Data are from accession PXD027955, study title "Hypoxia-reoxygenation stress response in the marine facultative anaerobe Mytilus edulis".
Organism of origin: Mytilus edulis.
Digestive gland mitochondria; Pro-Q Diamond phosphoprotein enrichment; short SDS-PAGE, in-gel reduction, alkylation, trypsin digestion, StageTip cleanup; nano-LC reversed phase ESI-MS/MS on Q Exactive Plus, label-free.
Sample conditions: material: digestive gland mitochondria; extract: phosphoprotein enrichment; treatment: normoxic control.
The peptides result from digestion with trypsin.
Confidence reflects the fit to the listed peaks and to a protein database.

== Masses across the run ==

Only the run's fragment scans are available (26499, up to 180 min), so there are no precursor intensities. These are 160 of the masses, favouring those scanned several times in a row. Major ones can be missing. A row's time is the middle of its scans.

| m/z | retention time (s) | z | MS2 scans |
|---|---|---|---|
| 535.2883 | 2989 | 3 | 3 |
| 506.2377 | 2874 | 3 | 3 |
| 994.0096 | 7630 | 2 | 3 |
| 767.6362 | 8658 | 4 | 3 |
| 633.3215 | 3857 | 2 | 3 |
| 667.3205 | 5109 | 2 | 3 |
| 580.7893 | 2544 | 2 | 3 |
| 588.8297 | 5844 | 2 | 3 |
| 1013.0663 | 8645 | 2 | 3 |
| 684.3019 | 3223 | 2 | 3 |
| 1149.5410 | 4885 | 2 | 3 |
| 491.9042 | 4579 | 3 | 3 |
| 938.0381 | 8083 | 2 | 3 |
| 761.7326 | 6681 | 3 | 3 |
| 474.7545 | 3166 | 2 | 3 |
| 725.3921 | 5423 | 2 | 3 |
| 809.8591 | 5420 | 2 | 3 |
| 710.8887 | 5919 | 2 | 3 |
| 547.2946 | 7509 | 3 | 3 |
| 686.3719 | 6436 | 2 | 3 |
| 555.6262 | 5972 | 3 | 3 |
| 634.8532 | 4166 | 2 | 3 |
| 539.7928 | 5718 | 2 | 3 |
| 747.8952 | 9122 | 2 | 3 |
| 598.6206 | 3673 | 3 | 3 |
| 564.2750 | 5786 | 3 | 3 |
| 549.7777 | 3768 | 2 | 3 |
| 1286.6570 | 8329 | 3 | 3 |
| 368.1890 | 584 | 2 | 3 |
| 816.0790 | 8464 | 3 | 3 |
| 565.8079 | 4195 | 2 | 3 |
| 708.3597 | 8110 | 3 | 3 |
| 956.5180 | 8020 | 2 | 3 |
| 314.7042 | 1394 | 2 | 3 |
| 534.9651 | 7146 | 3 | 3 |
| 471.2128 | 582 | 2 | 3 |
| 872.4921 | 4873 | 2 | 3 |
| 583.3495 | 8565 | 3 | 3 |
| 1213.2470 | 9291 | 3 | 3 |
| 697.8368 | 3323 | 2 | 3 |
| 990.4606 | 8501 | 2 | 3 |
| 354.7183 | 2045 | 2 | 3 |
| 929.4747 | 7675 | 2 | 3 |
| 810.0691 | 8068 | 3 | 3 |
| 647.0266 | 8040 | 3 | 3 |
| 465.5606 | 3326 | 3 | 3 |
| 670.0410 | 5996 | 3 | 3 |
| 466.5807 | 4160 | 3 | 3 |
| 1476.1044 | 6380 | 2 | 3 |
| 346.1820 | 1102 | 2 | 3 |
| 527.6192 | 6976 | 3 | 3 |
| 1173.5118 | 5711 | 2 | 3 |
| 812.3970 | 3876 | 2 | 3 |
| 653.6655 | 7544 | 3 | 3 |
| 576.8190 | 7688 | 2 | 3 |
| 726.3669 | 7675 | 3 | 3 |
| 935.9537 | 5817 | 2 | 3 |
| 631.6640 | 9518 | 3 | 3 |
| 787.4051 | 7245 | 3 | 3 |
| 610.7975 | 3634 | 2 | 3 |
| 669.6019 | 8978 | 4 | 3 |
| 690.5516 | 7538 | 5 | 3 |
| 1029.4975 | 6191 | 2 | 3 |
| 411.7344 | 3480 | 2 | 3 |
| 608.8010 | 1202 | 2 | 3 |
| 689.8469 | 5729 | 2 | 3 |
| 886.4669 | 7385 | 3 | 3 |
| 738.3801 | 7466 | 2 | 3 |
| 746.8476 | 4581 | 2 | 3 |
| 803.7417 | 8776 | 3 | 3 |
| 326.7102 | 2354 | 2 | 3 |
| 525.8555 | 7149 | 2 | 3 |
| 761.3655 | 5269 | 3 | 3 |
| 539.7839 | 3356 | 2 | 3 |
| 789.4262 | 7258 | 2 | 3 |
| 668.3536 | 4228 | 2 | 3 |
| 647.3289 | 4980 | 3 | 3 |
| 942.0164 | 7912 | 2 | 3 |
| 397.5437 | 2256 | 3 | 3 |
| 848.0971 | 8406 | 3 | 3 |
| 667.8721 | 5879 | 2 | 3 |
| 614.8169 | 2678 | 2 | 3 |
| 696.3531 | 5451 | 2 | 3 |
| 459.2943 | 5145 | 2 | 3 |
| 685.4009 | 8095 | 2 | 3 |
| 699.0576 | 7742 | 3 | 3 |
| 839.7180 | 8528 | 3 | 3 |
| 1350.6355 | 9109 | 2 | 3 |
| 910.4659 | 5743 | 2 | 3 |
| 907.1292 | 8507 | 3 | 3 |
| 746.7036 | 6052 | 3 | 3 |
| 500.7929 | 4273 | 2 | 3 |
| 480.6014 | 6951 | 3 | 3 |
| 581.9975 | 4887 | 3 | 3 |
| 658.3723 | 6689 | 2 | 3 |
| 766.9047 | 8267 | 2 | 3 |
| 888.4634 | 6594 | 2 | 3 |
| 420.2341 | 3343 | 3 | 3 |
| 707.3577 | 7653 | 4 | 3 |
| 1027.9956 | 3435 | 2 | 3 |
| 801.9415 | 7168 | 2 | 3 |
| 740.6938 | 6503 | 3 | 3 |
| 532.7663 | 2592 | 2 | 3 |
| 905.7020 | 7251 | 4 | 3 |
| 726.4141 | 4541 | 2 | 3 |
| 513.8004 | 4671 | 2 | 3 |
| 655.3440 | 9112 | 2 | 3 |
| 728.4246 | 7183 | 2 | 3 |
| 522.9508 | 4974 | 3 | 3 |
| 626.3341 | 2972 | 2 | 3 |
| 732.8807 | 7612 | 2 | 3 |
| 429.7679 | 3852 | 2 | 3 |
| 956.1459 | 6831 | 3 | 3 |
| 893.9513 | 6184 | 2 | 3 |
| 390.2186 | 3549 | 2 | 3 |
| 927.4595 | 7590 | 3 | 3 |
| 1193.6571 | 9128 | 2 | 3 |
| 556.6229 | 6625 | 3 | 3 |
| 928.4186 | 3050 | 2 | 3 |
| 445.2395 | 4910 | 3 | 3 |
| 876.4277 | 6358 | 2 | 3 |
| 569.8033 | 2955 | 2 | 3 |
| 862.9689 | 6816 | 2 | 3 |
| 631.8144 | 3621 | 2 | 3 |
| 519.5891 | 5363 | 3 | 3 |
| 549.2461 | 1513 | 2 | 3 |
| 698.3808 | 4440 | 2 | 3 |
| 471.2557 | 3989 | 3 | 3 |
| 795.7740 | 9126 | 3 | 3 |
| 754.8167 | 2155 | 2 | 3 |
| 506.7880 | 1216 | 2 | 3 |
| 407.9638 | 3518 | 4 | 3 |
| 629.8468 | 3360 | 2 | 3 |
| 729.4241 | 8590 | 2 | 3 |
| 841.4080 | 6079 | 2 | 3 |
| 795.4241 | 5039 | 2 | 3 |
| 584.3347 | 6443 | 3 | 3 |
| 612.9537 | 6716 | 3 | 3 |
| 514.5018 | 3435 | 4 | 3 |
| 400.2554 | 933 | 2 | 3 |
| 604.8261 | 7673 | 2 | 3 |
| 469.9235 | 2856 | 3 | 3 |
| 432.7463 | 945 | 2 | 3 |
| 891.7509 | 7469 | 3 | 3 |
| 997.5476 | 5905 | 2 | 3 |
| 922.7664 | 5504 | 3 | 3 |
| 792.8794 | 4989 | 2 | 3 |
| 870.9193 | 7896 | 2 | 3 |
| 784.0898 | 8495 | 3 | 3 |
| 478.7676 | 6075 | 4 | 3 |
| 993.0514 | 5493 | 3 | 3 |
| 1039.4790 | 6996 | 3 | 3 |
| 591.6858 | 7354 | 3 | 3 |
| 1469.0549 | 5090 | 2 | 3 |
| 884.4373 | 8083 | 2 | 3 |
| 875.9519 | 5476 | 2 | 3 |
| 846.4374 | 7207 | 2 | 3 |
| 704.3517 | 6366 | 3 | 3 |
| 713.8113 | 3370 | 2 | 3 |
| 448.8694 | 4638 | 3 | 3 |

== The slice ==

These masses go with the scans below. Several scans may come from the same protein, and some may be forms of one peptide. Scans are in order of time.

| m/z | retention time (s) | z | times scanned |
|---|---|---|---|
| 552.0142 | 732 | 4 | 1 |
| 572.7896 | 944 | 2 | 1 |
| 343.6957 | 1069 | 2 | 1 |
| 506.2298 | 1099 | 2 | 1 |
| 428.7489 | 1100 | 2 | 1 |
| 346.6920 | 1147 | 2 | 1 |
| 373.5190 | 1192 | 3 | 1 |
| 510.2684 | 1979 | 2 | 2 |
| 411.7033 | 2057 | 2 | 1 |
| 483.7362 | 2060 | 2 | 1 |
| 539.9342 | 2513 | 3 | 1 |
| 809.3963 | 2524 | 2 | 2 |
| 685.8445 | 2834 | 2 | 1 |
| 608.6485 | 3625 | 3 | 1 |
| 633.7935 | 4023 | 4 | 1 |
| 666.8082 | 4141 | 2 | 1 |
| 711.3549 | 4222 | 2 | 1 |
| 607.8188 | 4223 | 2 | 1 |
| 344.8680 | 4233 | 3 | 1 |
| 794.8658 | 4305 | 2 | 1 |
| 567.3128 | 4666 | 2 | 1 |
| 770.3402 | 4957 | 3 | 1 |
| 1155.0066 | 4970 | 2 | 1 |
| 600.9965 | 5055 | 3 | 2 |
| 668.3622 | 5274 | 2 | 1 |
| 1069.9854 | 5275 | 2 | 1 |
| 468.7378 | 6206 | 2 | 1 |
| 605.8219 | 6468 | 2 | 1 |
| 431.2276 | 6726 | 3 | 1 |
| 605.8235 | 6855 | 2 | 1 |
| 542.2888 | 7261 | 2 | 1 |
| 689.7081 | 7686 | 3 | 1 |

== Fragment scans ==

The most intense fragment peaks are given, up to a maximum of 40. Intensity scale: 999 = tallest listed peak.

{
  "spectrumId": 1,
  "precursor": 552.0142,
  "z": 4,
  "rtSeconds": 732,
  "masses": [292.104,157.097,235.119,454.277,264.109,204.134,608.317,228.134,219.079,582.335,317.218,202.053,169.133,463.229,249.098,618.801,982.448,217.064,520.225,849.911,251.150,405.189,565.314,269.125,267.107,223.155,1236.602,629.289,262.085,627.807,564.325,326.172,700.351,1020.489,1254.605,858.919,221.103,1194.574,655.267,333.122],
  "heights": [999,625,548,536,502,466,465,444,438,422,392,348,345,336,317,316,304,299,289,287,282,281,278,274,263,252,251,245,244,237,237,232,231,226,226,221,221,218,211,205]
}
Match: GVAM[+15.9949]NPVEHPHGGGNH[+15.9949]QHIGK
Assignment confidence: very weak
From: Large ribosomal subunit protein uL2 (MEDL_49467, A0A8S3TTY1), if the peptide is right
Interpreted peaks: 157.097 = b2, 204.134 = y2, 228.134 = b3, 317.218 = y3, 326.172 = internal PVE, 333.122 = internal AM[+15.9949]N, 454.277 = y4, 463.229 = internal PVEH, 520.225 = internal PHGGGN, 565.314 = y5-NH3, 582.335 = y5, 627.807 = y12^2, 849.911 = y16-H2O^2, 858.919 = y16^2, 1020.489 = y10, 1254.605 = y12

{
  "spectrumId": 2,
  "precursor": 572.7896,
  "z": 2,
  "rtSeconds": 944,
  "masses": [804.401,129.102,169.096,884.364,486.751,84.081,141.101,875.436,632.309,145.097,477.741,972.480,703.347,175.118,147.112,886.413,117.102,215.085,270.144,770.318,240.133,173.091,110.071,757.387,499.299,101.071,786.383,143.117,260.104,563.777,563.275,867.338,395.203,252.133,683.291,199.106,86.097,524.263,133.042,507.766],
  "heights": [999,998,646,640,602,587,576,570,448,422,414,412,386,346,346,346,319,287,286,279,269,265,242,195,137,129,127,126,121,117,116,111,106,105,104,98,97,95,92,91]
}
Match: TAPATAGFGHSK
Assignment confidence: very strong
From: Tyrosine-protein kinase (MEDL_55838, A0A8S3UN54)
Interpreted peaks: 84.081 = immonium K-NH3, 110.071 = immonium H, 129.102 = y1-H2O, 141.101 = internal AP-CO, 145.097 = a2, 147.112 = y1, 169.096 = internal AP, 173.091 = b2, 240.133 = internal APA, 252.133 = b3-H2O, 270.144 = b3, 477.741 = y10-H2O^2, 486.751 = y10^2, 563.777 = p-H2O^2, 632.309 = y6, 703.347 = y7, 786.383 = y8-H2O, 804.401 = y8, 875.436 = y9, 972.480 = y10

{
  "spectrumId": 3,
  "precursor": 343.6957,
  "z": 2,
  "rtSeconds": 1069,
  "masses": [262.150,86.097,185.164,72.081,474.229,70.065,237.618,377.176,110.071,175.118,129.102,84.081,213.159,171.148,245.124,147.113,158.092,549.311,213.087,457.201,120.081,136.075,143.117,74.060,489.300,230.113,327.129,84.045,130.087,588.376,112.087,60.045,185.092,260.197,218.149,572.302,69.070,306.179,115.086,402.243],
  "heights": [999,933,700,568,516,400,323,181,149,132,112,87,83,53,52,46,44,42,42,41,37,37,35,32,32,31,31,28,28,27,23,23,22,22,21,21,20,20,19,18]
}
Match: unknown

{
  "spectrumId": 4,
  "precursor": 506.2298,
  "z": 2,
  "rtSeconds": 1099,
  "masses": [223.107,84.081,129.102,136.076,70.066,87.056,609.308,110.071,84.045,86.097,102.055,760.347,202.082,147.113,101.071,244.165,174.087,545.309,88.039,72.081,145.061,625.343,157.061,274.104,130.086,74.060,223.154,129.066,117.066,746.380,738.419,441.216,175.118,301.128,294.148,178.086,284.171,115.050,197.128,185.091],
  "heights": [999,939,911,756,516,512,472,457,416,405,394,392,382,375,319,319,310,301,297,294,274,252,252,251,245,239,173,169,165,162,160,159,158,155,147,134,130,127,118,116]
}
Match: NSSNPAFM[+15.9949]K
Assignment confidence: very strong
From: Uncharacterized protein (MEDL_67570, A0A8S3VQ87)
Interpreted peaks: 70.066 = immonium P, 84.081 = immonium K-NH3, 87.056 = a1, 129.102 = y1-H2O, 130.086 = y1-NH3, 147.113 = y1, 174.087 = a2, 202.082 = b2, 294.148 = y2, 441.216 = y3, 545.309 = y5-CH4SO, 609.308 = y5, 746.380 = y7-CH4SO

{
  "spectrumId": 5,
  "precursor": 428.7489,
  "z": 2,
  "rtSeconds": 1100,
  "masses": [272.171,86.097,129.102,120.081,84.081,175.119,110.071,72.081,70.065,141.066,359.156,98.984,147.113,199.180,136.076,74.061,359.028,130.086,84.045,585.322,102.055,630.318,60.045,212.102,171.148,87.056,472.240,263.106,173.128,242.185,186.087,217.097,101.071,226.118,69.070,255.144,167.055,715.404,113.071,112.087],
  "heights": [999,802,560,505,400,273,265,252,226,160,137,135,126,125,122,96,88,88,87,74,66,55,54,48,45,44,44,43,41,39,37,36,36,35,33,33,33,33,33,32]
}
Match: LLKDDPR
Assignment confidence: strong
From: MAGUK p55 subfamily member 6,MAGUK p55 subfamily member 2 (MEDL_13447, A0A8S3QQ05)
Interpreted peaks: 70.065 = immonium P, 84.081 = immonium K-NH3, 86.097 = immonium L/I, 112.087 = immonium R-NH3, 175.119 = y1, 199.180 = a2, 242.185 = internal LK, 255.144 = y2-NH3, 272.171 = y2, 359.156 = internal KDD, 472.240 = internal LKDD, 585.322 = b5, 630.318 = y5

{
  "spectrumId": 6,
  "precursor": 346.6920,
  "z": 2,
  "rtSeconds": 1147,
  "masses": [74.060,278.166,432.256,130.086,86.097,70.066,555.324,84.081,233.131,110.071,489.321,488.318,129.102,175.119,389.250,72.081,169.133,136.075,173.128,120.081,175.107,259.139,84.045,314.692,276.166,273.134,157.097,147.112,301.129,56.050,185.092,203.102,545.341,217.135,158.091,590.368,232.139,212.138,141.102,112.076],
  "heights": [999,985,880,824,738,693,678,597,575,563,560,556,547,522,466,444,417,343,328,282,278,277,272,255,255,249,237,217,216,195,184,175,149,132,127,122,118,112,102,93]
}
Match: not identified

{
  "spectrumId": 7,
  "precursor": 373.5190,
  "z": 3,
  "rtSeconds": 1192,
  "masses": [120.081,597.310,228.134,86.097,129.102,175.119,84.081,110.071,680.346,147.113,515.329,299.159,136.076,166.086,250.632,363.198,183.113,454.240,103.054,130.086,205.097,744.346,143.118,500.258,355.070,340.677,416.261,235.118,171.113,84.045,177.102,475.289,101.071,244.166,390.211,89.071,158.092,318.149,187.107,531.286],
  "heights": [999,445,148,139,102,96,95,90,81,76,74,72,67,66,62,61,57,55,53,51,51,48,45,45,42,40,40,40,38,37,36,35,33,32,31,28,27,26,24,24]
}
Match: FGAVM[+15.9949]PHTSR
Assignment confidence: very strong
From: MAGUK p55 subfamily member 6,MAGUK p55 subfamily member 2 (MEDL_13447, A0A8S3QQ05)
Interpreted peaks: 110.071 = immonium H, 120.081 = immonium F, 143.118 = internal AV-CO, 158.092 = y1-NH3, 171.113 = internal AV, 175.119 = y1, 177.102 = a2, 205.097 = b2, 228.134 = internal GAV, 235.118 = internal PH, 250.632 = y4^2, 299.159 = y5^2, 318.149 = internal AVM[+15.9949], 363.198 = y3, 500.258 = y4, 597.310 = y5, 680.346 = y6-CH4SO, 744.346 = y6

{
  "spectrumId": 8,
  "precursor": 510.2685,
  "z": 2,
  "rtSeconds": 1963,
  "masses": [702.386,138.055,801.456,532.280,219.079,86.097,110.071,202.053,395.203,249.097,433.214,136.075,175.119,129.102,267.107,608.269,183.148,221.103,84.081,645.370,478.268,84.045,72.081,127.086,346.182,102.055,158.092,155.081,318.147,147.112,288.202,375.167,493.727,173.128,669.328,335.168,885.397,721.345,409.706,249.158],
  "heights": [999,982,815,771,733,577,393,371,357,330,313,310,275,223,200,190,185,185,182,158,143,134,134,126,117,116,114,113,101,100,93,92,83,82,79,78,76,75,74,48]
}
Match: AM[+15.9949]VGIVSGGGR
Assignment confidence: very strong
From: Large ribosomal subunit protein uL2 (MEDL_49467, A0A8S3TTY1)
Interpreted peaks: 72.081 = immonium V, 86.097 = immonium L/I, 155.081 = b2-CH4SO, 158.092 = y1-NH3, 175.119 = y1, 219.079 = b2, 318.147 = b3, 346.182 = y4, 375.167 = b4, 433.214 = y5, 478.268 = p-CH4SO^2, 532.280 = y6, 645.370 = y7, 702.386 = y8, 801.456 = y9

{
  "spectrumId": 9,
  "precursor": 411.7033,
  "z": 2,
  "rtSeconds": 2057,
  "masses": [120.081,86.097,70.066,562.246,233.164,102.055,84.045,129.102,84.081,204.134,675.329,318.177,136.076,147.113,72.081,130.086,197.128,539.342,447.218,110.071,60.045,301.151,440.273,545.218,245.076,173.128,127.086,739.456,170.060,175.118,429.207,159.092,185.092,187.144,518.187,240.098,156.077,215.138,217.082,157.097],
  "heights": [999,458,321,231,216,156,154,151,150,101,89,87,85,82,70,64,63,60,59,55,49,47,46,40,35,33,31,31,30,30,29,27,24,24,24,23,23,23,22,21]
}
Match: FLDENGK
Assignment confidence: very strong
From: Steroid 21-hydroxylase (MEDL_43517, A0A8S3THV2)
Interpreted peaks: 84.045 = immonium E-H2O, 84.081 = immonium K-NH3, 86.097 = immonium L/I, 102.055 = immonium E, 120.081 = immonium F, 129.102 = y1-H2O, 130.086 = y1-NH3, 147.113 = y1, 204.134 = y2, 217.082 = internal DE-CO, 233.164 = a2, 245.076 = internal DE, 301.151 = y3-NH3, 318.177 = y3, 429.207 = y4-H2O, 447.218 = y4, 545.218 = y5-NH3, 562.246 = y5, 675.329 = y6

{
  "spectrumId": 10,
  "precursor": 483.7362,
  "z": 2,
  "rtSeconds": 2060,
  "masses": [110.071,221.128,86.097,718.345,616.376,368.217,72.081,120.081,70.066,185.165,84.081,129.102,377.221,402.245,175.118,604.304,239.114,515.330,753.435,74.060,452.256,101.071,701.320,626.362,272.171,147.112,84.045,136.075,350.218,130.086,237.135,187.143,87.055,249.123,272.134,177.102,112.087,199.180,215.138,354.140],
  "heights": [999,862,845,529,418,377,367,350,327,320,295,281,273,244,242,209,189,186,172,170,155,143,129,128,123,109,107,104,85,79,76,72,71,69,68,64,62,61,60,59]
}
Match: TFNSDNIR
Assignment confidence: very strong
From: Steroid 21-hydroxylase (MEDL_43517, A0A8S3THV2)
Interpreted peaks: 74.060 = a1, 86.097 = immonium L/I, 87.055 = immonium N, 112.087 = immonium R-NH3, 120.081 = immonium F, 175.118 = y1, 221.128 = a2, 249.123 = b2, 402.245 = y3, 604.304 = y5, 701.320 = y6-NH3, 718.345 = y6
Probable co-eluting peptide: LVHTLINR [z=2] - 350.218 = b3, 515.330 = y4, 616.376 = y5, 753.435 = y6

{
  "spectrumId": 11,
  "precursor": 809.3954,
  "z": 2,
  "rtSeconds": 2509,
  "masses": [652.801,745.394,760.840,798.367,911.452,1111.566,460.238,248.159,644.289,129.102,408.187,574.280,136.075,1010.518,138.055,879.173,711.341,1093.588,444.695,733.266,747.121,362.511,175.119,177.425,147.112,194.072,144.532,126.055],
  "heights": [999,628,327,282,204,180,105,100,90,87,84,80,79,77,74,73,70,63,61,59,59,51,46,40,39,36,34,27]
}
Match: ASGGYATVISHNPDTK
Assignment confidence: very strong
From: Large ribosomal subunit protein uL2 (MEDL_49467, A0A8S3TTY1)
Interpreted peaks: 129.102 = y1-H2O, 136.075 = immonium Y, 147.112 = y1, 248.159 = y2, 460.238 = y4, 574.280 = y5, 711.341 = y6, 798.367 = y7, 911.452 = y8, 1010.518 = y9, 1111.566 = y10

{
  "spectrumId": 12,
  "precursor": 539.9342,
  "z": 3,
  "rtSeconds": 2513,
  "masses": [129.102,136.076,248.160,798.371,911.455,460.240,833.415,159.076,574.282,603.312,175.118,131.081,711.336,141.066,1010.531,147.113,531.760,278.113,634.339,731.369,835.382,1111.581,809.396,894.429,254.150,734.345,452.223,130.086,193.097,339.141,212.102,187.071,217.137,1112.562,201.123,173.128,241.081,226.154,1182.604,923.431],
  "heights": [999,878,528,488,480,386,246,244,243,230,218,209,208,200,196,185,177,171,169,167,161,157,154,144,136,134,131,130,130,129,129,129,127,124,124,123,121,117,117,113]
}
Same neutral mass as scan 11, at another charge and at about the same time. The peaks in common include that scan's y2, y4, y5, y6, y7, y8, y9 and y10.
Match: ASGGYATVISHNPDTK
Assignment confidence: very strong
From: Large ribosomal subunit protein uL2 (MEDL_49467, A0A8S3TTY1)
Interpreted peaks: 129.102 = y1-H2O, 130.086 = y1-NH3, 131.081 = a2, 136.076 = immonium Y, 141.066 = b2-H2O, 147.113 = y1, 159.076 = b2, 173.128 = internal TV-CO, 201.123 = internal TV, 212.102 = internal NP, 248.160 = y2, 278.113 = internal GGY, 339.141 = internal SHN, 452.223 = internal ISHN, 460.240 = y4, 574.282 = y5, 711.336 = y6, 798.371 = y7, 809.396 = p^2, 894.429 = y8-NH3, 911.455 = y8, 1010.531 = y9, 1111.581 = y10, 1182.604 = y11

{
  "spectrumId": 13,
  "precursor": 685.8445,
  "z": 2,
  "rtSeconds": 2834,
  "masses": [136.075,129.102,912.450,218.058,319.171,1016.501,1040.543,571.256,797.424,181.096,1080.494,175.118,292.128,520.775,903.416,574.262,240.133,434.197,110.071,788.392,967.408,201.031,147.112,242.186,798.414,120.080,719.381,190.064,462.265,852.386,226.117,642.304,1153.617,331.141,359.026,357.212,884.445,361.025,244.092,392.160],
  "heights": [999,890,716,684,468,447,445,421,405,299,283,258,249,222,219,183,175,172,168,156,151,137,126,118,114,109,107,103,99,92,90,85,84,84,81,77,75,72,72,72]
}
Match: GC[+57.0215]IKDIIHDSGR
Assignment confidence: very strong
From: Large ribosomal subunit protein uL2 (MEDL_49467, A0A8S3TTY1)
Interpreted peaks: 110.071 = immonium H, 175.118 = y1, 190.064 = a2, 218.058 = b2, 242.186 = internal IK, 319.171 = y3, 331.141 = b3, 357.212 = internal IKD, 434.197 = y4, 520.775 = y9^2, 571.256 = y5, 574.262 = b5, 797.424 = y7, 912.450 = y8, 1040.543 = y9, 1153.617 = y10

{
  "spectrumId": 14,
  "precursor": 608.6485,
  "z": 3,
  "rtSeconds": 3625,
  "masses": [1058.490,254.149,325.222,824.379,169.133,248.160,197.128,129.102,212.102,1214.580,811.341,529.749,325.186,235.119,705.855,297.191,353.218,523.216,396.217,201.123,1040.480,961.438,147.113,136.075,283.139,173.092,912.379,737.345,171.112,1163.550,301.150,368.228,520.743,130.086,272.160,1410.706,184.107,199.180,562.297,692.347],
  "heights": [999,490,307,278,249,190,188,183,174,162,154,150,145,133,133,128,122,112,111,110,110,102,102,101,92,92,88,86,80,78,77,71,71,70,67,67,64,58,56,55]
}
Match: LGTAAPVGVPHSTLC[+57.0215]DTK
Assignment confidence: very strong
From: Steroid 21-hydroxylase (MEDL_43517, A0A8S3THV2)
Interpreted peaks: 129.102 = y1-H2O, 130.086 = y1-NH3, 147.113 = y1, 169.133 = internal PV-CO, 171.112 = b2, 173.092 = y3-H2O^2, 197.128 = internal PV, 235.119 = internal PH, 248.160 = y2, 254.149 = b3-H2O, 272.160 = b3, 301.150 = internal GTAA, 325.186 = b4-H2O, 353.218 = internal PVGV, 520.743 = y9-H2O^2, 523.216 = y4, 529.749 = y9^2, 705.855 = y13^2, 737.345 = y6, 824.379 = y7, 961.438 = y8, 1040.480 = y9-H2O, 1058.490 = y9, 1214.580 = y11, 1410.706 = y13

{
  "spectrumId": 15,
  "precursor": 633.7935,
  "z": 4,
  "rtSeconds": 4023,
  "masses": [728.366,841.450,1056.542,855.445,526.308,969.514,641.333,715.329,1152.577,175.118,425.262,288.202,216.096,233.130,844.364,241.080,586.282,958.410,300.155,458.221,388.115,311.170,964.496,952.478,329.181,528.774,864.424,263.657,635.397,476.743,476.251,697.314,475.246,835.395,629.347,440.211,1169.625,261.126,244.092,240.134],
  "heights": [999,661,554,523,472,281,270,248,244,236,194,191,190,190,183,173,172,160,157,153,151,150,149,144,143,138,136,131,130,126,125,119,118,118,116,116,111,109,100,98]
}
Match: KEAEQEENEEM[+15.9949]LSQLSDTHLR
Assignment confidence: very strong
From: Steroid 21-hydroxylase (MEDL_43517, A0A8S3THV2)
Interpreted peaks: 175.118 = y1, 216.096 = internal SQ, 233.130 = internal M[+15.9949]L-CO, 240.134 = b2-H2O, 244.092 = internal EN, 261.126 = internal M[+15.9949]L, 263.657 = y4^2, 288.202 = y2, 311.170 = b3-H2O, 329.181 = b3, 425.262 = y3, 440.211 = b4-H2O, 458.221 = b4, 476.251 = y8-H2O^2, 476.743 = y8-NH3^2, 526.308 = y4, 528.774 = y9^2, 586.282 = b5, 641.333 = y5, 697.314 = b6-H2O, 715.329 = b6, 728.366 = y6, 841.450 = y7, 844.364 = b7, 952.478 = y8-NH3, 958.410 = b8, 969.514 = y8, 1056.542 = y9, 1169.625 = y10

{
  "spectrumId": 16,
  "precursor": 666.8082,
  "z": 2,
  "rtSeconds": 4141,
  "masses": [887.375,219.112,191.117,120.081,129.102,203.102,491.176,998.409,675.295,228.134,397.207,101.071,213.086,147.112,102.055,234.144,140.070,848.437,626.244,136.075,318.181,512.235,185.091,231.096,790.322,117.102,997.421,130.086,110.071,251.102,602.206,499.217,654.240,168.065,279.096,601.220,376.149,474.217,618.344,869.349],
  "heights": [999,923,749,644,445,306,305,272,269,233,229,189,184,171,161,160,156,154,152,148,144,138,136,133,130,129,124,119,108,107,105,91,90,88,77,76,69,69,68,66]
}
Match: AFVQPDYDYSK
Assignment confidence: very strong
From: MAGUK p55 subfamily member 6,MAGUK p55 subfamily member 2 (MEDL_13447, A0A8S3QQ05)
Interpreted peaks: 101.071 = immonium Q, 120.081 = immonium F, 129.102 = y1-H2O, 130.086 = y1-NH3, 136.075 = immonium Y, 147.112 = y1, 185.091 = internal PD-CO, 191.117 = a2, 213.086 = internal PD, 219.112 = b2, 228.134 = internal VQ, 234.144 = y2, 251.102 = internal YS, 279.096 = internal DY, 318.181 = b3, 376.149 = internal PDY, 397.207 = y3, 491.176 = internal PDYD, 499.217 = y8-H2O^2, 512.235 = y4, 654.240 = internal PDYDY, 675.295 = y5, 790.322 = y6, 887.375 = y7, 997.421 = y8-H2O, 998.409 = y8-NH3

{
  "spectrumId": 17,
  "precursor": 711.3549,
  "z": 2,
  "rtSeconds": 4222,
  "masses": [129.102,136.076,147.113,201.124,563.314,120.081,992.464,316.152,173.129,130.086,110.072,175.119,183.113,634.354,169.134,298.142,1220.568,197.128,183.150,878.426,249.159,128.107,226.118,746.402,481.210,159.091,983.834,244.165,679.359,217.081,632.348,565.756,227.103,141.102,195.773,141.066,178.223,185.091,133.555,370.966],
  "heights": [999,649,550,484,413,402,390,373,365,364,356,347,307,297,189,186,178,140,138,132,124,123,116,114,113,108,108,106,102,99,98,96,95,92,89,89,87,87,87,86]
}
Match: VTDLNDEAPTFAK selected as M+1
Assignment confidence: very strong
From: Neural-cadherin (MEDL_29737, A0A8S3S3Y3)
Interpreted peaks: 120.081 = immonium F, 129.102 = y1-H2O, 130.086 = y1-NH3, 147.113 = y1, 173.129 = a2, 183.113 = b2-H2O, 201.124 = b2, 217.081 = internal TD, 298.142 = b3-H2O, 316.152 = b3, 563.314 = y5, 634.354 = y6, 878.426 = y8, 992.464 = y9, 1220.568 = y11

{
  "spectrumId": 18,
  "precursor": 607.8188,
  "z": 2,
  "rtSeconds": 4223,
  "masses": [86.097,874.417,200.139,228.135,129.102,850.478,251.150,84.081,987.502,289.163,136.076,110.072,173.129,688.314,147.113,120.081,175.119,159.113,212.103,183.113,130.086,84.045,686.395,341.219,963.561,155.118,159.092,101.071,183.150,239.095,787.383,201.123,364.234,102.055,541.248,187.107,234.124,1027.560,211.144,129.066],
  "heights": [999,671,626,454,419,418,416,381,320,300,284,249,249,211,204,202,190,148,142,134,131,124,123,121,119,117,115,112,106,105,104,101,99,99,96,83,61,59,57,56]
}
Match: NLISVFHDNR
Assignment confidence: very strong
From: Sorting nexin (MEDL_56230, A0A8S3UJS3)
Interpreted peaks: 86.097 = immonium L/I, 110.072 = immonium H, 120.081 = immonium F, 159.113 = internal SV-CO, 173.129 = internal IS-CO, 175.119 = y1, 183.113 = internal IS-H2O, 187.107 = internal SV, 200.139 = a2, 201.123 = internal IS, 228.135 = b2, 289.163 = y2, 341.219 = b3, 541.248 = y4, 688.314 = y5, 787.383 = y6, 874.417 = y7, 987.502 = y8

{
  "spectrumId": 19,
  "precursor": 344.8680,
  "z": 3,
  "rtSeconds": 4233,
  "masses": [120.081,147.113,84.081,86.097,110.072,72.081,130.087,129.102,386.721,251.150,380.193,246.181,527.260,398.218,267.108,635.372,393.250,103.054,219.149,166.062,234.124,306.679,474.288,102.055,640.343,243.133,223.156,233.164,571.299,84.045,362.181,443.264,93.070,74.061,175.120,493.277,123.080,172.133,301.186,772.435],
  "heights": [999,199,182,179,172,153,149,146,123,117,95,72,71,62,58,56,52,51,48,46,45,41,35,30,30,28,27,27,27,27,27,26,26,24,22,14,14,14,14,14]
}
Match: FLHEIFVK
Assignment confidence: very strong
From: a variant or close relative of Steroid 21-hydroxylase (MEDL_43517, A0A8S3THV2)
Interpreted peaks: 72.081 = immonium V, 74.061 = y1^2, 84.045 = immonium E-H2O, 84.081 = immonium K-NH3, 86.097 = immonium L/I, 102.055 = immonium E, 110.072 = immonium H, 120.081 = immonium F, 129.102 = y1-H2O, 130.087 = y1-NH3, 147.113 = y1, 223.156 = internal LH-CO, 233.164 = a2, 243.133 = internal EI, 246.181 = y2, 251.150 = internal LH, 267.108 = internal HE, 362.181 = internal LHE-H2O, 380.193 = internal LHE, 386.721 = y6^2, 393.250 = y3, 398.218 = b3, 443.264 = y7^2, 493.277 = internal LHEI, 527.260 = b4, 635.372 = y5, 640.343 = b5, 772.435 = y6

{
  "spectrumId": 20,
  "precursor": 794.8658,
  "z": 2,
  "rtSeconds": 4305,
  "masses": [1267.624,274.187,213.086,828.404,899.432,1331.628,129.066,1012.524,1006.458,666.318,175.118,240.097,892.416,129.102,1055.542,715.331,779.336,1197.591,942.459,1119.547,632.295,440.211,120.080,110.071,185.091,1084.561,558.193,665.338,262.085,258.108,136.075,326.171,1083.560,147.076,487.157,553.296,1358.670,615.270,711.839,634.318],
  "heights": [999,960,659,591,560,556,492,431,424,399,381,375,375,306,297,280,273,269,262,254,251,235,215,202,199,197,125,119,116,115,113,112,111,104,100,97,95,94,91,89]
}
Match: ENM[+15.9949]NALAYQFQSR selected as M+1
Assignment confidence: very strong
From: Uncharacterized protein (MEDL_67570, A0A8S3VQ87)
Interpreted peaks: 120.080 = immonium F, 136.075 = immonium Y, 175.118 = y1, 487.157 = b4-H2O, 558.193 = b5-H2O, 665.338 = y5, 828.404 = y6, 899.432 = y7, 1012.524 = y8, 1083.560 = y9, 1084.561 = y9 13C, 1197.591 = y10

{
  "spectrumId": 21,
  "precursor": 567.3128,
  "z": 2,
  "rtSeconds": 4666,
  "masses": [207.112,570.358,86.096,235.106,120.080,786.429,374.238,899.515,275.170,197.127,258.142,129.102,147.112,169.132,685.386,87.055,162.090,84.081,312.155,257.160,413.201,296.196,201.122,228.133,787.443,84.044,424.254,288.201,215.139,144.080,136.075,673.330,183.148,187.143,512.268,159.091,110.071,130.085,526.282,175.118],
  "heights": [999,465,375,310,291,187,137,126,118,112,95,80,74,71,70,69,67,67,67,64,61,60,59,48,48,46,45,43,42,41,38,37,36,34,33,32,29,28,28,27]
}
Match: SFLTDPVVQK
Assignment confidence: very strong
From: MAGUK p55 subfamily member 6,MAGUK p55 subfamily member 2 (MEDL_13447, A0A8S3QQ05)
Interpreted peaks: 84.044 = immonium Q-NH3, 84.081 = immonium K-NH3, 86.096 = immonium L/I, 120.080 = immonium F, 129.102 = y1-H2O, 130.085 = y1-NH3, 147.112 = y1, 169.132 = internal PV-CO, 187.143 = internal LT-CO, 197.127 = internal PV, 207.112 = a2, 215.139 = internal LT, 228.133 = internal VQ, 235.106 = b2, 257.160 = y2-H2O, 258.142 = y2-NH3, 275.170 = y2, 296.196 = internal PVV, 312.155 = internal DPV, 374.238 = y3, 413.201 = internal TDPV, 424.254 = internal PVVQ, 570.358 = y5, 685.386 = y6, 786.429 = y7, 899.515 = y8

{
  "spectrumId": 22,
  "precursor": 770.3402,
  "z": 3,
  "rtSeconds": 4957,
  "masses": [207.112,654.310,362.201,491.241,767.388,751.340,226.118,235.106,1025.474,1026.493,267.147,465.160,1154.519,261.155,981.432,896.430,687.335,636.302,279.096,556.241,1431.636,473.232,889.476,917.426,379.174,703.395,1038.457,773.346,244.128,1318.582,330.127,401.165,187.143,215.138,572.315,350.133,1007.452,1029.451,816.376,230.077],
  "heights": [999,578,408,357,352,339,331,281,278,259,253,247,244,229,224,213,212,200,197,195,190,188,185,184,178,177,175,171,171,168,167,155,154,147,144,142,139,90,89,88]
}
Match: AYDDVADKNYEEELYETNK
Assignment confidence: very strong
From: MAGUK p55 subfamily member 6,MAGUK p55 subfamily member 2 (MEDL_13447, A0A8S3QQ05)
Interpreted peaks: 207.112 = a2, 235.106 = b2, 244.128 = y2-NH3, 261.155 = y2, 279.096 = internal YD, 330.127 = internal DDV, 350.133 = b3, 362.201 = y3, 401.165 = internal DDVA, 465.160 = b4, 473.232 = y4-H2O, 491.241 = y4, 636.302 = y5-H2O, 654.310 = y5, 767.388 = y6, 896.430 = y7, 1007.452 = y8-H2O, 1025.474 = y8, 1029.451 = y17-NH3^2, 1154.519 = y9, 1431.636 = y11

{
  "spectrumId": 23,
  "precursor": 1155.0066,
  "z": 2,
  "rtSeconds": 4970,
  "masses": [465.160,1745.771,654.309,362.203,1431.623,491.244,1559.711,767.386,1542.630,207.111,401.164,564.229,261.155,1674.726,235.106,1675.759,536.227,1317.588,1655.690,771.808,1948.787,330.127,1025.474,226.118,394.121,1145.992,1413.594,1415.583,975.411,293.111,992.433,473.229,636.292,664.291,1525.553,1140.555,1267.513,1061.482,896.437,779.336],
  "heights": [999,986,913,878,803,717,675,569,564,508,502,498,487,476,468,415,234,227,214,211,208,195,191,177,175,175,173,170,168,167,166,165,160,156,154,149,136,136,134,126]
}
Same neutral mass as scan 22, in a different charge state and at about the same time. Recurring here: that scan's y2, y3, y4, y5, y6, y7, y8 and y11.
Match: AYDDVADKNYEEELYETNK
Assignment confidence: very strong
From: MAGUK p55 subfamily member 6,MAGUK p55 subfamily member 2 (MEDL_13447, A0A8S3QQ05)
Interpreted peaks: 207.111 = a2, 235.106 = b2, 261.155 = y2, 293.111 = internal YE, 330.127 = internal DDV, 362.203 = y3, 394.121 = internal YDD, 401.164 = internal DDVA, 465.160 = b4, 473.229 = y4-H2O, 491.244 = y4, 564.229 = b5, 636.292 = y5-H2O, 654.309 = y5, 767.386 = y6, 771.808 = b13^2, 896.437 = y7, 975.411 = b9-NH3, 992.433 = b9, 1025.474 = y8, 1145.992 = p-H2O^2, 1267.513 = b11-NH3, 1317.588 = y10, 1413.594 = b12, 1431.623 = y11, 1542.630 = b13, 1559.711 = y12, 1655.690 = b14, 1674.726 = y13, 1745.771 = y14

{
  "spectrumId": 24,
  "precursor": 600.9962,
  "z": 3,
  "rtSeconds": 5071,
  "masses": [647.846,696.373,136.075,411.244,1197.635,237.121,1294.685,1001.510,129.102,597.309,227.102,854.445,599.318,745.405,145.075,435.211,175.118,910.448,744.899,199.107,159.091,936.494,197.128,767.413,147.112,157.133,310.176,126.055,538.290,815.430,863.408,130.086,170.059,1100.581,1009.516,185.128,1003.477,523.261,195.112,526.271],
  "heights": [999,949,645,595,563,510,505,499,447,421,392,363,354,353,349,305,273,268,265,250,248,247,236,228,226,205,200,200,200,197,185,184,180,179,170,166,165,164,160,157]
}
Match: LAQPPPPVFSAVADHVR
Assignment confidence: very strong
From: MAGUK p55 subfamily member 6,MAGUK p55 subfamily member 2 (MEDL_13447, A0A8S3QQ05)
Interpreted peaks: 157.133 = a2, 175.118 = y1, 185.128 = b2, 195.112 = internal PP, 197.128 = internal PV, 411.244 = y3, 526.271 = y4, 597.309 = y5, 599.318 = y11^2, 647.846 = y12^2, 696.373 = y6, 744.899 = y14^2, 745.405 = y14^2 13C, 767.413 = y7, 854.445 = y8, 1001.510 = y9, 1100.581 = y10, 1197.635 = y11, 1294.685 = y12

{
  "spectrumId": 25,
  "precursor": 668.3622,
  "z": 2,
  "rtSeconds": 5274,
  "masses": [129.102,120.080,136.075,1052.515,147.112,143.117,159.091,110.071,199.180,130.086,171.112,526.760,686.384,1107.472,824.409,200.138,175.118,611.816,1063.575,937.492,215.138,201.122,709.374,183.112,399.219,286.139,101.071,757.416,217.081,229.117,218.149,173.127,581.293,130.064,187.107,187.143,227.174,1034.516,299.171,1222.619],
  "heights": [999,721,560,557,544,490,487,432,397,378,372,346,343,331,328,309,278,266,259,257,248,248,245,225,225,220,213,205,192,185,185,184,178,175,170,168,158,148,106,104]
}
Match: LGIDLDKDFTAK
Assignment confidence: very strong
From: Reverse transcriptase domain-containing protein (MEDL_15001, A0A8S3QXJ2)
Interpreted peaks: 120.080 = immonium F, 129.102 = y1-H2O, 130.086 = y1-NH3, 143.117 = a2, 147.112 = y1, 171.112 = b2, 200.138 = y2-H2O, 201.122 = y2-NH3, 218.149 = y2, 229.117 = internal ID, 286.139 = internal GID, 399.219 = b4, 526.760 = y9^2, 581.293 = y5, 611.816 = y11^2, 709.374 = y6, 824.409 = y7, 937.492 = y8, 1034.516 = y9-H2O, 1052.515 = y9, 1222.619 = y11

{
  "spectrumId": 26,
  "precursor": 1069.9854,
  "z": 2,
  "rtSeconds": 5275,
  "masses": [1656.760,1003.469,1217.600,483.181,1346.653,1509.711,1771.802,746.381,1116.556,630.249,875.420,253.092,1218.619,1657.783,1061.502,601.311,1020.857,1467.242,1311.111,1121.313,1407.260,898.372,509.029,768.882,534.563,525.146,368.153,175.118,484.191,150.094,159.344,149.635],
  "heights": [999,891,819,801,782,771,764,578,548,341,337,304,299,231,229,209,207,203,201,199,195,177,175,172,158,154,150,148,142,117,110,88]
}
Match: unknown

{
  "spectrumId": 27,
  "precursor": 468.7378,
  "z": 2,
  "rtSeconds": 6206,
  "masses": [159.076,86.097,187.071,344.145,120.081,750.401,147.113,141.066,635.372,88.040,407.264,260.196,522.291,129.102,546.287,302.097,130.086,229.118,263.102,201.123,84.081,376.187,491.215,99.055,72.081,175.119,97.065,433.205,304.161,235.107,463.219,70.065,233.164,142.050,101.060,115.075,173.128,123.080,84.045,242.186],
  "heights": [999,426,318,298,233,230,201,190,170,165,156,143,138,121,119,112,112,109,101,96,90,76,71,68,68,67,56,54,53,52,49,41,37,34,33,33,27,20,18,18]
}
Match: DADLDFLK
Assignment confidence: very strong
From: MAGUK p55 subfamily member 6,MAGUK p55 subfamily member 2 (MEDL_13447, A0A8S3QQ05)
Interpreted peaks: 84.081 = immonium K-NH3, 86.097 = immonium L/I, 88.040 = a1, 120.081 = immonium F, 129.102 = y1-H2O, 130.086 = y1-NH3, 147.113 = y1, 159.076 = a2, 187.071 = b2, 201.123 = internal DL-CO, 229.118 = internal DL, 235.107 = internal DF-CO, 242.186 = y2-H2O, 260.196 = y2, 263.102 = internal DF, 302.097 = b3, 344.145 = internal DLD, 376.187 = internal LDF, 407.264 = y3, 491.215 = internal DLDF, 522.291 = y4, 635.372 = y5, 750.401 = y6

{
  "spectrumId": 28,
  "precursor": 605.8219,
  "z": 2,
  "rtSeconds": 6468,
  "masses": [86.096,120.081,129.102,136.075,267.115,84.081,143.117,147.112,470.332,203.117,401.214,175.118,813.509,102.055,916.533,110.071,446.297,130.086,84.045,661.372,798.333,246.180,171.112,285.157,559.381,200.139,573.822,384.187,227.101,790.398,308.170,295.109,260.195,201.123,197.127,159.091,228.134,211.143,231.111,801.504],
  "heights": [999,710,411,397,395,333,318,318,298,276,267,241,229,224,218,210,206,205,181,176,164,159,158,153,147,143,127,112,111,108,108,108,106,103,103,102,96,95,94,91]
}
Match: M[+15.9949]FDEIISLVK
Assignment confidence: moderate
Other candidates: M[+15.9949]FDEIISIVK [very weak]
From: Steroid 21-hydroxylase (MEDL_43517, A0A8S3THV2)
Interpreted peaks (top candidate): 84.045 = immonium E-H2O, 84.081 = immonium K-NH3, 86.096 = immonium L/I, 102.055 = immonium E, 120.081 = immonium F, 129.102 = y1-H2O, 130.086 = y1-NH3, 147.112 = y1, 231.111 = b2-CH4SO, 246.180 = y2, 267.115 = a2, 295.109 = b2, 446.297 = y4, 559.381 = y5, 573.822 = p-CH4SO^2, 801.504 = y7, 916.533 = y8

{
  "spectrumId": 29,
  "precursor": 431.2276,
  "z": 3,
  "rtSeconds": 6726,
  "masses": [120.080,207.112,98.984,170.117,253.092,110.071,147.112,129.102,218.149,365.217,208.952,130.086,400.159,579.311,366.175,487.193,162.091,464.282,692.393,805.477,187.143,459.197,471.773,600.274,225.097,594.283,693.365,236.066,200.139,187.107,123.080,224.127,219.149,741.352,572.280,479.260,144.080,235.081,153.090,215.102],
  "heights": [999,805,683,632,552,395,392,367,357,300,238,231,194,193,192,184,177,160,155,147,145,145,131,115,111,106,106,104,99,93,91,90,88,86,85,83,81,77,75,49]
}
Match: SFDHLIDVFAK
Assignment confidence: very strong
From: Annexin (MEDL_29167, A0A8S3S307)
Interpreted peaks: 110.071 = immonium H, 120.080 = immonium F, 129.102 = y1-H2O, 130.086 = y1-NH3, 147.112 = y1, 187.107 = internal DV-CO, 200.139 = y2-H2O, 207.112 = a2, 215.102 = internal DV, 218.149 = y2, 225.097 = internal DH-CO, 253.092 = internal DH, 365.217 = y3, 366.175 = internal DHL, 400.159 = internal FDH, 459.197 = a4, 464.282 = y4, 471.773 = y8^2, 479.260 = internal DHLI, 487.193 = b4, 572.280 = a5, 579.311 = y5, 600.274 = b5, 692.393 = y6, 805.477 = y7

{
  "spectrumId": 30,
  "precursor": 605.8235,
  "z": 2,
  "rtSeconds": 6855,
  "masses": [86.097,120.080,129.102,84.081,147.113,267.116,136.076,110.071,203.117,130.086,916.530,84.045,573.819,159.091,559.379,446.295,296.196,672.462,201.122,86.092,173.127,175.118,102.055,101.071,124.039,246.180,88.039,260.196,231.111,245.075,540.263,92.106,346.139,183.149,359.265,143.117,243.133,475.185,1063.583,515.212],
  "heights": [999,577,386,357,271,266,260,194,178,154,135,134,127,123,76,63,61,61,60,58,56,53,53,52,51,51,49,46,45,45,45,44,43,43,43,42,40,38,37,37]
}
Match: M[+15.9949]FDEIISLVK
Assignment confidence: moderate
Other candidates: M[+15.9949]FDEIISIVK [very weak]
From: Steroid 21-hydroxylase (MEDL_43517, A0A8S3THV2)
Interpreted peaks (top candidate): 84.045 = immonium E-H2O, 84.081 = immonium K-NH3, 86.097 = immonium L/I, 88.039 = immonium D, 102.055 = immonium E, 120.080 = immonium F, 129.102 = y1-H2O, 130.086 = y1-NH3, 147.113 = y1, 173.127 = internal IS-CO, 201.122 = internal IS, 231.111 = b2-CH4SO, 243.133 = internal EI, 245.075 = internal DE, 246.180 = y2, 267.116 = a2, 346.139 = b3-CH4SO, 359.265 = y3, 446.295 = y4, 559.379 = y5, 573.819 = p-CH4SO^2, 672.462 = y6, 916.530 = y8

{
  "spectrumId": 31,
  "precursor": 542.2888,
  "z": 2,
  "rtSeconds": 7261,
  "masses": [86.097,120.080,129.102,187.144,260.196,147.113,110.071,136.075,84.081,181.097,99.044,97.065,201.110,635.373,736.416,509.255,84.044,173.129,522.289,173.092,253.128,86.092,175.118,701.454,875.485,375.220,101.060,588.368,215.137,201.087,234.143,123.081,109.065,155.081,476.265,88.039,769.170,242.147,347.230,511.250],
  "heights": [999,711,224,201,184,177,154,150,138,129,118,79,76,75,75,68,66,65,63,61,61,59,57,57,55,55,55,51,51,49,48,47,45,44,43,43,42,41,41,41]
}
Match: EAFTLFDLK
Assignment confidence: very strong
From: Sulfhydryl light chain (MEDL_22756, A0A8S3RIT1)
Interpreted peaks: 84.044 = immonium E-H2O, 84.081 = immonium K-NH3, 86.097 = immonium L/I, 88.039 = immonium D, 120.080 = immonium F, 129.102 = y1-H2O, 147.113 = y1, 173.092 = a2, 187.144 = internal TL-CO, 201.087 = b2, 215.137 = internal TL, 260.196 = y2, 375.220 = y3, 522.289 = y4, 635.373 = y5, 736.416 = y6

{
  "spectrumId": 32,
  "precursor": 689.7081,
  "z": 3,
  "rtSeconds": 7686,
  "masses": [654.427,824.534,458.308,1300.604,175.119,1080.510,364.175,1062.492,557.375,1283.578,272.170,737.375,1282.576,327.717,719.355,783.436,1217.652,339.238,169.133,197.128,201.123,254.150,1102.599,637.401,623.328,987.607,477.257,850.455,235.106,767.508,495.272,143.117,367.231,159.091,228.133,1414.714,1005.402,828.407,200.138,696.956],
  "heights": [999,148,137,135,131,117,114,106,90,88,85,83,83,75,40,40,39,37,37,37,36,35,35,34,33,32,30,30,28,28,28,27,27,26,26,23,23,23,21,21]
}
Match: HPFLQNIDDYGIPVGLLR
Assignment confidence: very strong
From: NAD(P)H oxidoreductase RTN4IP1, mitochondrial (MEDL_58556, A0A8S3UJP3)
Interpreted peaks: 169.133 = internal PV-CO, 175.119 = y1, 197.128 = internal PV, 200.138 = internal NI-CO, 228.133 = internal NI, 254.150 = internal PVG, 327.717 = y6^2, 364.175 = b3-H2O, 367.231 = internal GIPV, 458.308 = y4, 477.257 = b4-H2O, 495.272 = b4, 557.375 = y5, 623.328 = b5, 637.401 = y6-NH3, 654.427 = y6, 719.355 = b6-H2O, 737.375 = b6, 767.508 = y7, 824.534 = y8, 850.455 = b7, 987.607 = y9, 1062.492 = b9-H2O, 1080.510 = b9, 1217.652 = y11, 1282.576 = b11-H2O, 1283.578 = b11-NH3, 1300.604 = b11

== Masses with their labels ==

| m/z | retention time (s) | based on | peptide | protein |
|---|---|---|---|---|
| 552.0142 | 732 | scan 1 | GVAM[+15.9949]NPVEHPHGGGNH[+15.9949]QHIGK (only a guess) | Large ribosomal subunit protein uL2 (A0A8S3TTY1), if the peptide is right |
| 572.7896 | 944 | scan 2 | TAPATAGFGHSK | Tyrosine-protein kinase (A0A8S3UN54) |
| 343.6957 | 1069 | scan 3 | unknown | - |
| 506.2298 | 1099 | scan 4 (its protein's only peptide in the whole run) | NSSNPAFM[+15.9949]K | Uncharacterized protein (A0A8S3VQ87) (rests on one peptide) |
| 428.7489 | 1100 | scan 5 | LLKDDPR | MAGUK p55 subfamily member 6,MAGUK p55 subfamily member 2 (A0A8S3QQ05) |
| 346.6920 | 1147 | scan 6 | unknown | - |
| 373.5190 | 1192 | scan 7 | FGAVM[+15.9949]PHTSR | MAGUK p55 subfamily member 6,MAGUK p55 subfamily member 2 (A0A8S3QQ05) |
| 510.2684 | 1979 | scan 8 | AM[+15.9949]VGIVSGGGR | Large ribosomal subunit protein uL2 (A0A8S3TTY1) |
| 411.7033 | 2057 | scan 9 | FLDENGK | Steroid 21-hydroxylase (A0A8S3THV2) |
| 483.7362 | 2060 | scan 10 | TFNSDNIR | Steroid 21-hydroxylase (A0A8S3THV2) |
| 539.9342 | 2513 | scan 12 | ASGGYATVISHNPDTK | Large ribosomal subunit protein uL2 (A0A8S3TTY1) |
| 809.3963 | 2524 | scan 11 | ASGGYATVISHNPDTK | Large ribosomal subunit protein uL2 (A0A8S3TTY1) |
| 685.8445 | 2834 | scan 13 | GC[+57.0215]IKDIIHDSGR | Large ribosomal subunit protein uL2 (A0A8S3TTY1) |
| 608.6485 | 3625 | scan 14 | LGTAAPVGVPHSTLC[+57.0215]DTK | Steroid 21-hydroxylase (A0A8S3THV2) |
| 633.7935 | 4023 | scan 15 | KEAEQEENEEM[+15.9949]LSQLSDTHLR | Steroid 21-hydroxylase (A0A8S3THV2) |
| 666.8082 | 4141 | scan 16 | AFVQPDYDYSK | MAGUK p55 subfamily member 6,MAGUK p55 subfamily member 2 (A0A8S3QQ05) |
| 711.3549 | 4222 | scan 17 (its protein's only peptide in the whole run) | VTDLNDEAPTFAK selected as M+1 | Neural-cadherin (A0A8S3S3Y3) (rests on one peptide) |
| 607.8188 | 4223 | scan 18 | NLISVFHDNR | Sorting nexin (A0A8S3UJS3) |
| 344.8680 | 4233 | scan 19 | FLHEIFVK | a variant or close relative of Steroid 21-hydroxylase (A0A8S3THV2) |
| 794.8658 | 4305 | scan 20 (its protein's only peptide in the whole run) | ENM[+15.9949]NALAYQFQSR selected as M+1 | Uncharacterized protein (A0A8S3VQ87) (rests on one peptide) |
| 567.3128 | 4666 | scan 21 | SFLTDPVVQK | MAGUK p55 subfamily member 6,MAGUK p55 subfamily member 2 (A0A8S3QQ05) |
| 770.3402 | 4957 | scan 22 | AYDDVADKNYEEELYETNK | MAGUK p55 subfamily member 6,MAGUK p55 subfamily member 2 (A0A8S3QQ05) |
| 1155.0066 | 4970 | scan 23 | AYDDVADKNYEEELYETNK | MAGUK p55 subfamily member 6,MAGUK p55 subfamily member 2 (A0A8S3QQ05) |
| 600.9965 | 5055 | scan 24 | LAQPPPPVFSAVADHVR | MAGUK p55 subfamily member 6,MAGUK p55 subfamily member 2 (A0A8S3QQ05) |
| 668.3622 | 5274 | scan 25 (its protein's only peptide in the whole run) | LGIDLDKDFTAK | Reverse transcriptase domain-containing protein (A0A8S3QXJ2) (rests on one peptide) |
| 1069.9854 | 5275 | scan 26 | unknown | - |
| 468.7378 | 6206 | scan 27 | DADLDFLK | MAGUK p55 subfamily member 6,MAGUK p55 subfamily member 2 (A0A8S3QQ05) |
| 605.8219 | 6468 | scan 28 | M[+15.9949]FDEIISLVK (I or L uncertain) | Steroid 21-hydroxylase (A0A8S3THV2) |
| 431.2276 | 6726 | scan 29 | SFDHLIDVFAK | Annexin (A0A8S3S307) |
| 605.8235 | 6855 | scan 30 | M[+15.9949]FDEIISLVK (I or L uncertain) | Steroid 21-hydroxylase (A0A8S3THV2) |
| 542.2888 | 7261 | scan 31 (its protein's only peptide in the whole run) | EAFTLFDLK | Sulfhydryl light chain (A0A8S3RIT1) (rests on one peptide) |
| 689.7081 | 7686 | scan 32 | HPFLQNIDDYGIPVGLLR | NAD(P)H oxidoreductase RTN4IP1, mitochondrial (A0A8S3UJP3) |

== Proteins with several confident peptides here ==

- Scans 4 and 20: 2 peptides of Uncharacterized protein (MEDL_67570, A0A8S3VQ87). These scans cover residues 342-363 of its 610 residues.
- Scans 5, 7, 16, 21, 22, 23, 24 and 27: 7 peptides of MAGUK p55 subfamily member 6,MAGUK p55 subfamily member 2 (MEDL_13447, A0A8S3QQ05). These scans cover residues 34-51, 110-145, 303-313, 377-383 and 385-394 of its 569 residues.
- Scans 8, 11, 12 and 13: 3 peptides of Large ribosomal subunit protein uL2 (MEDL_49467, A0A8S3TTY1). These scans cover residues 68-79, 154-169 and 189-199 of its 285 residues. Scan 1 may belong here too.
- Scans 9, 10, 14, 15, 19, 28 and 30: 6 peptides of Steroid 21-hydroxylase (MEDL_43517, A0A8S3THV2) or of its close relatives.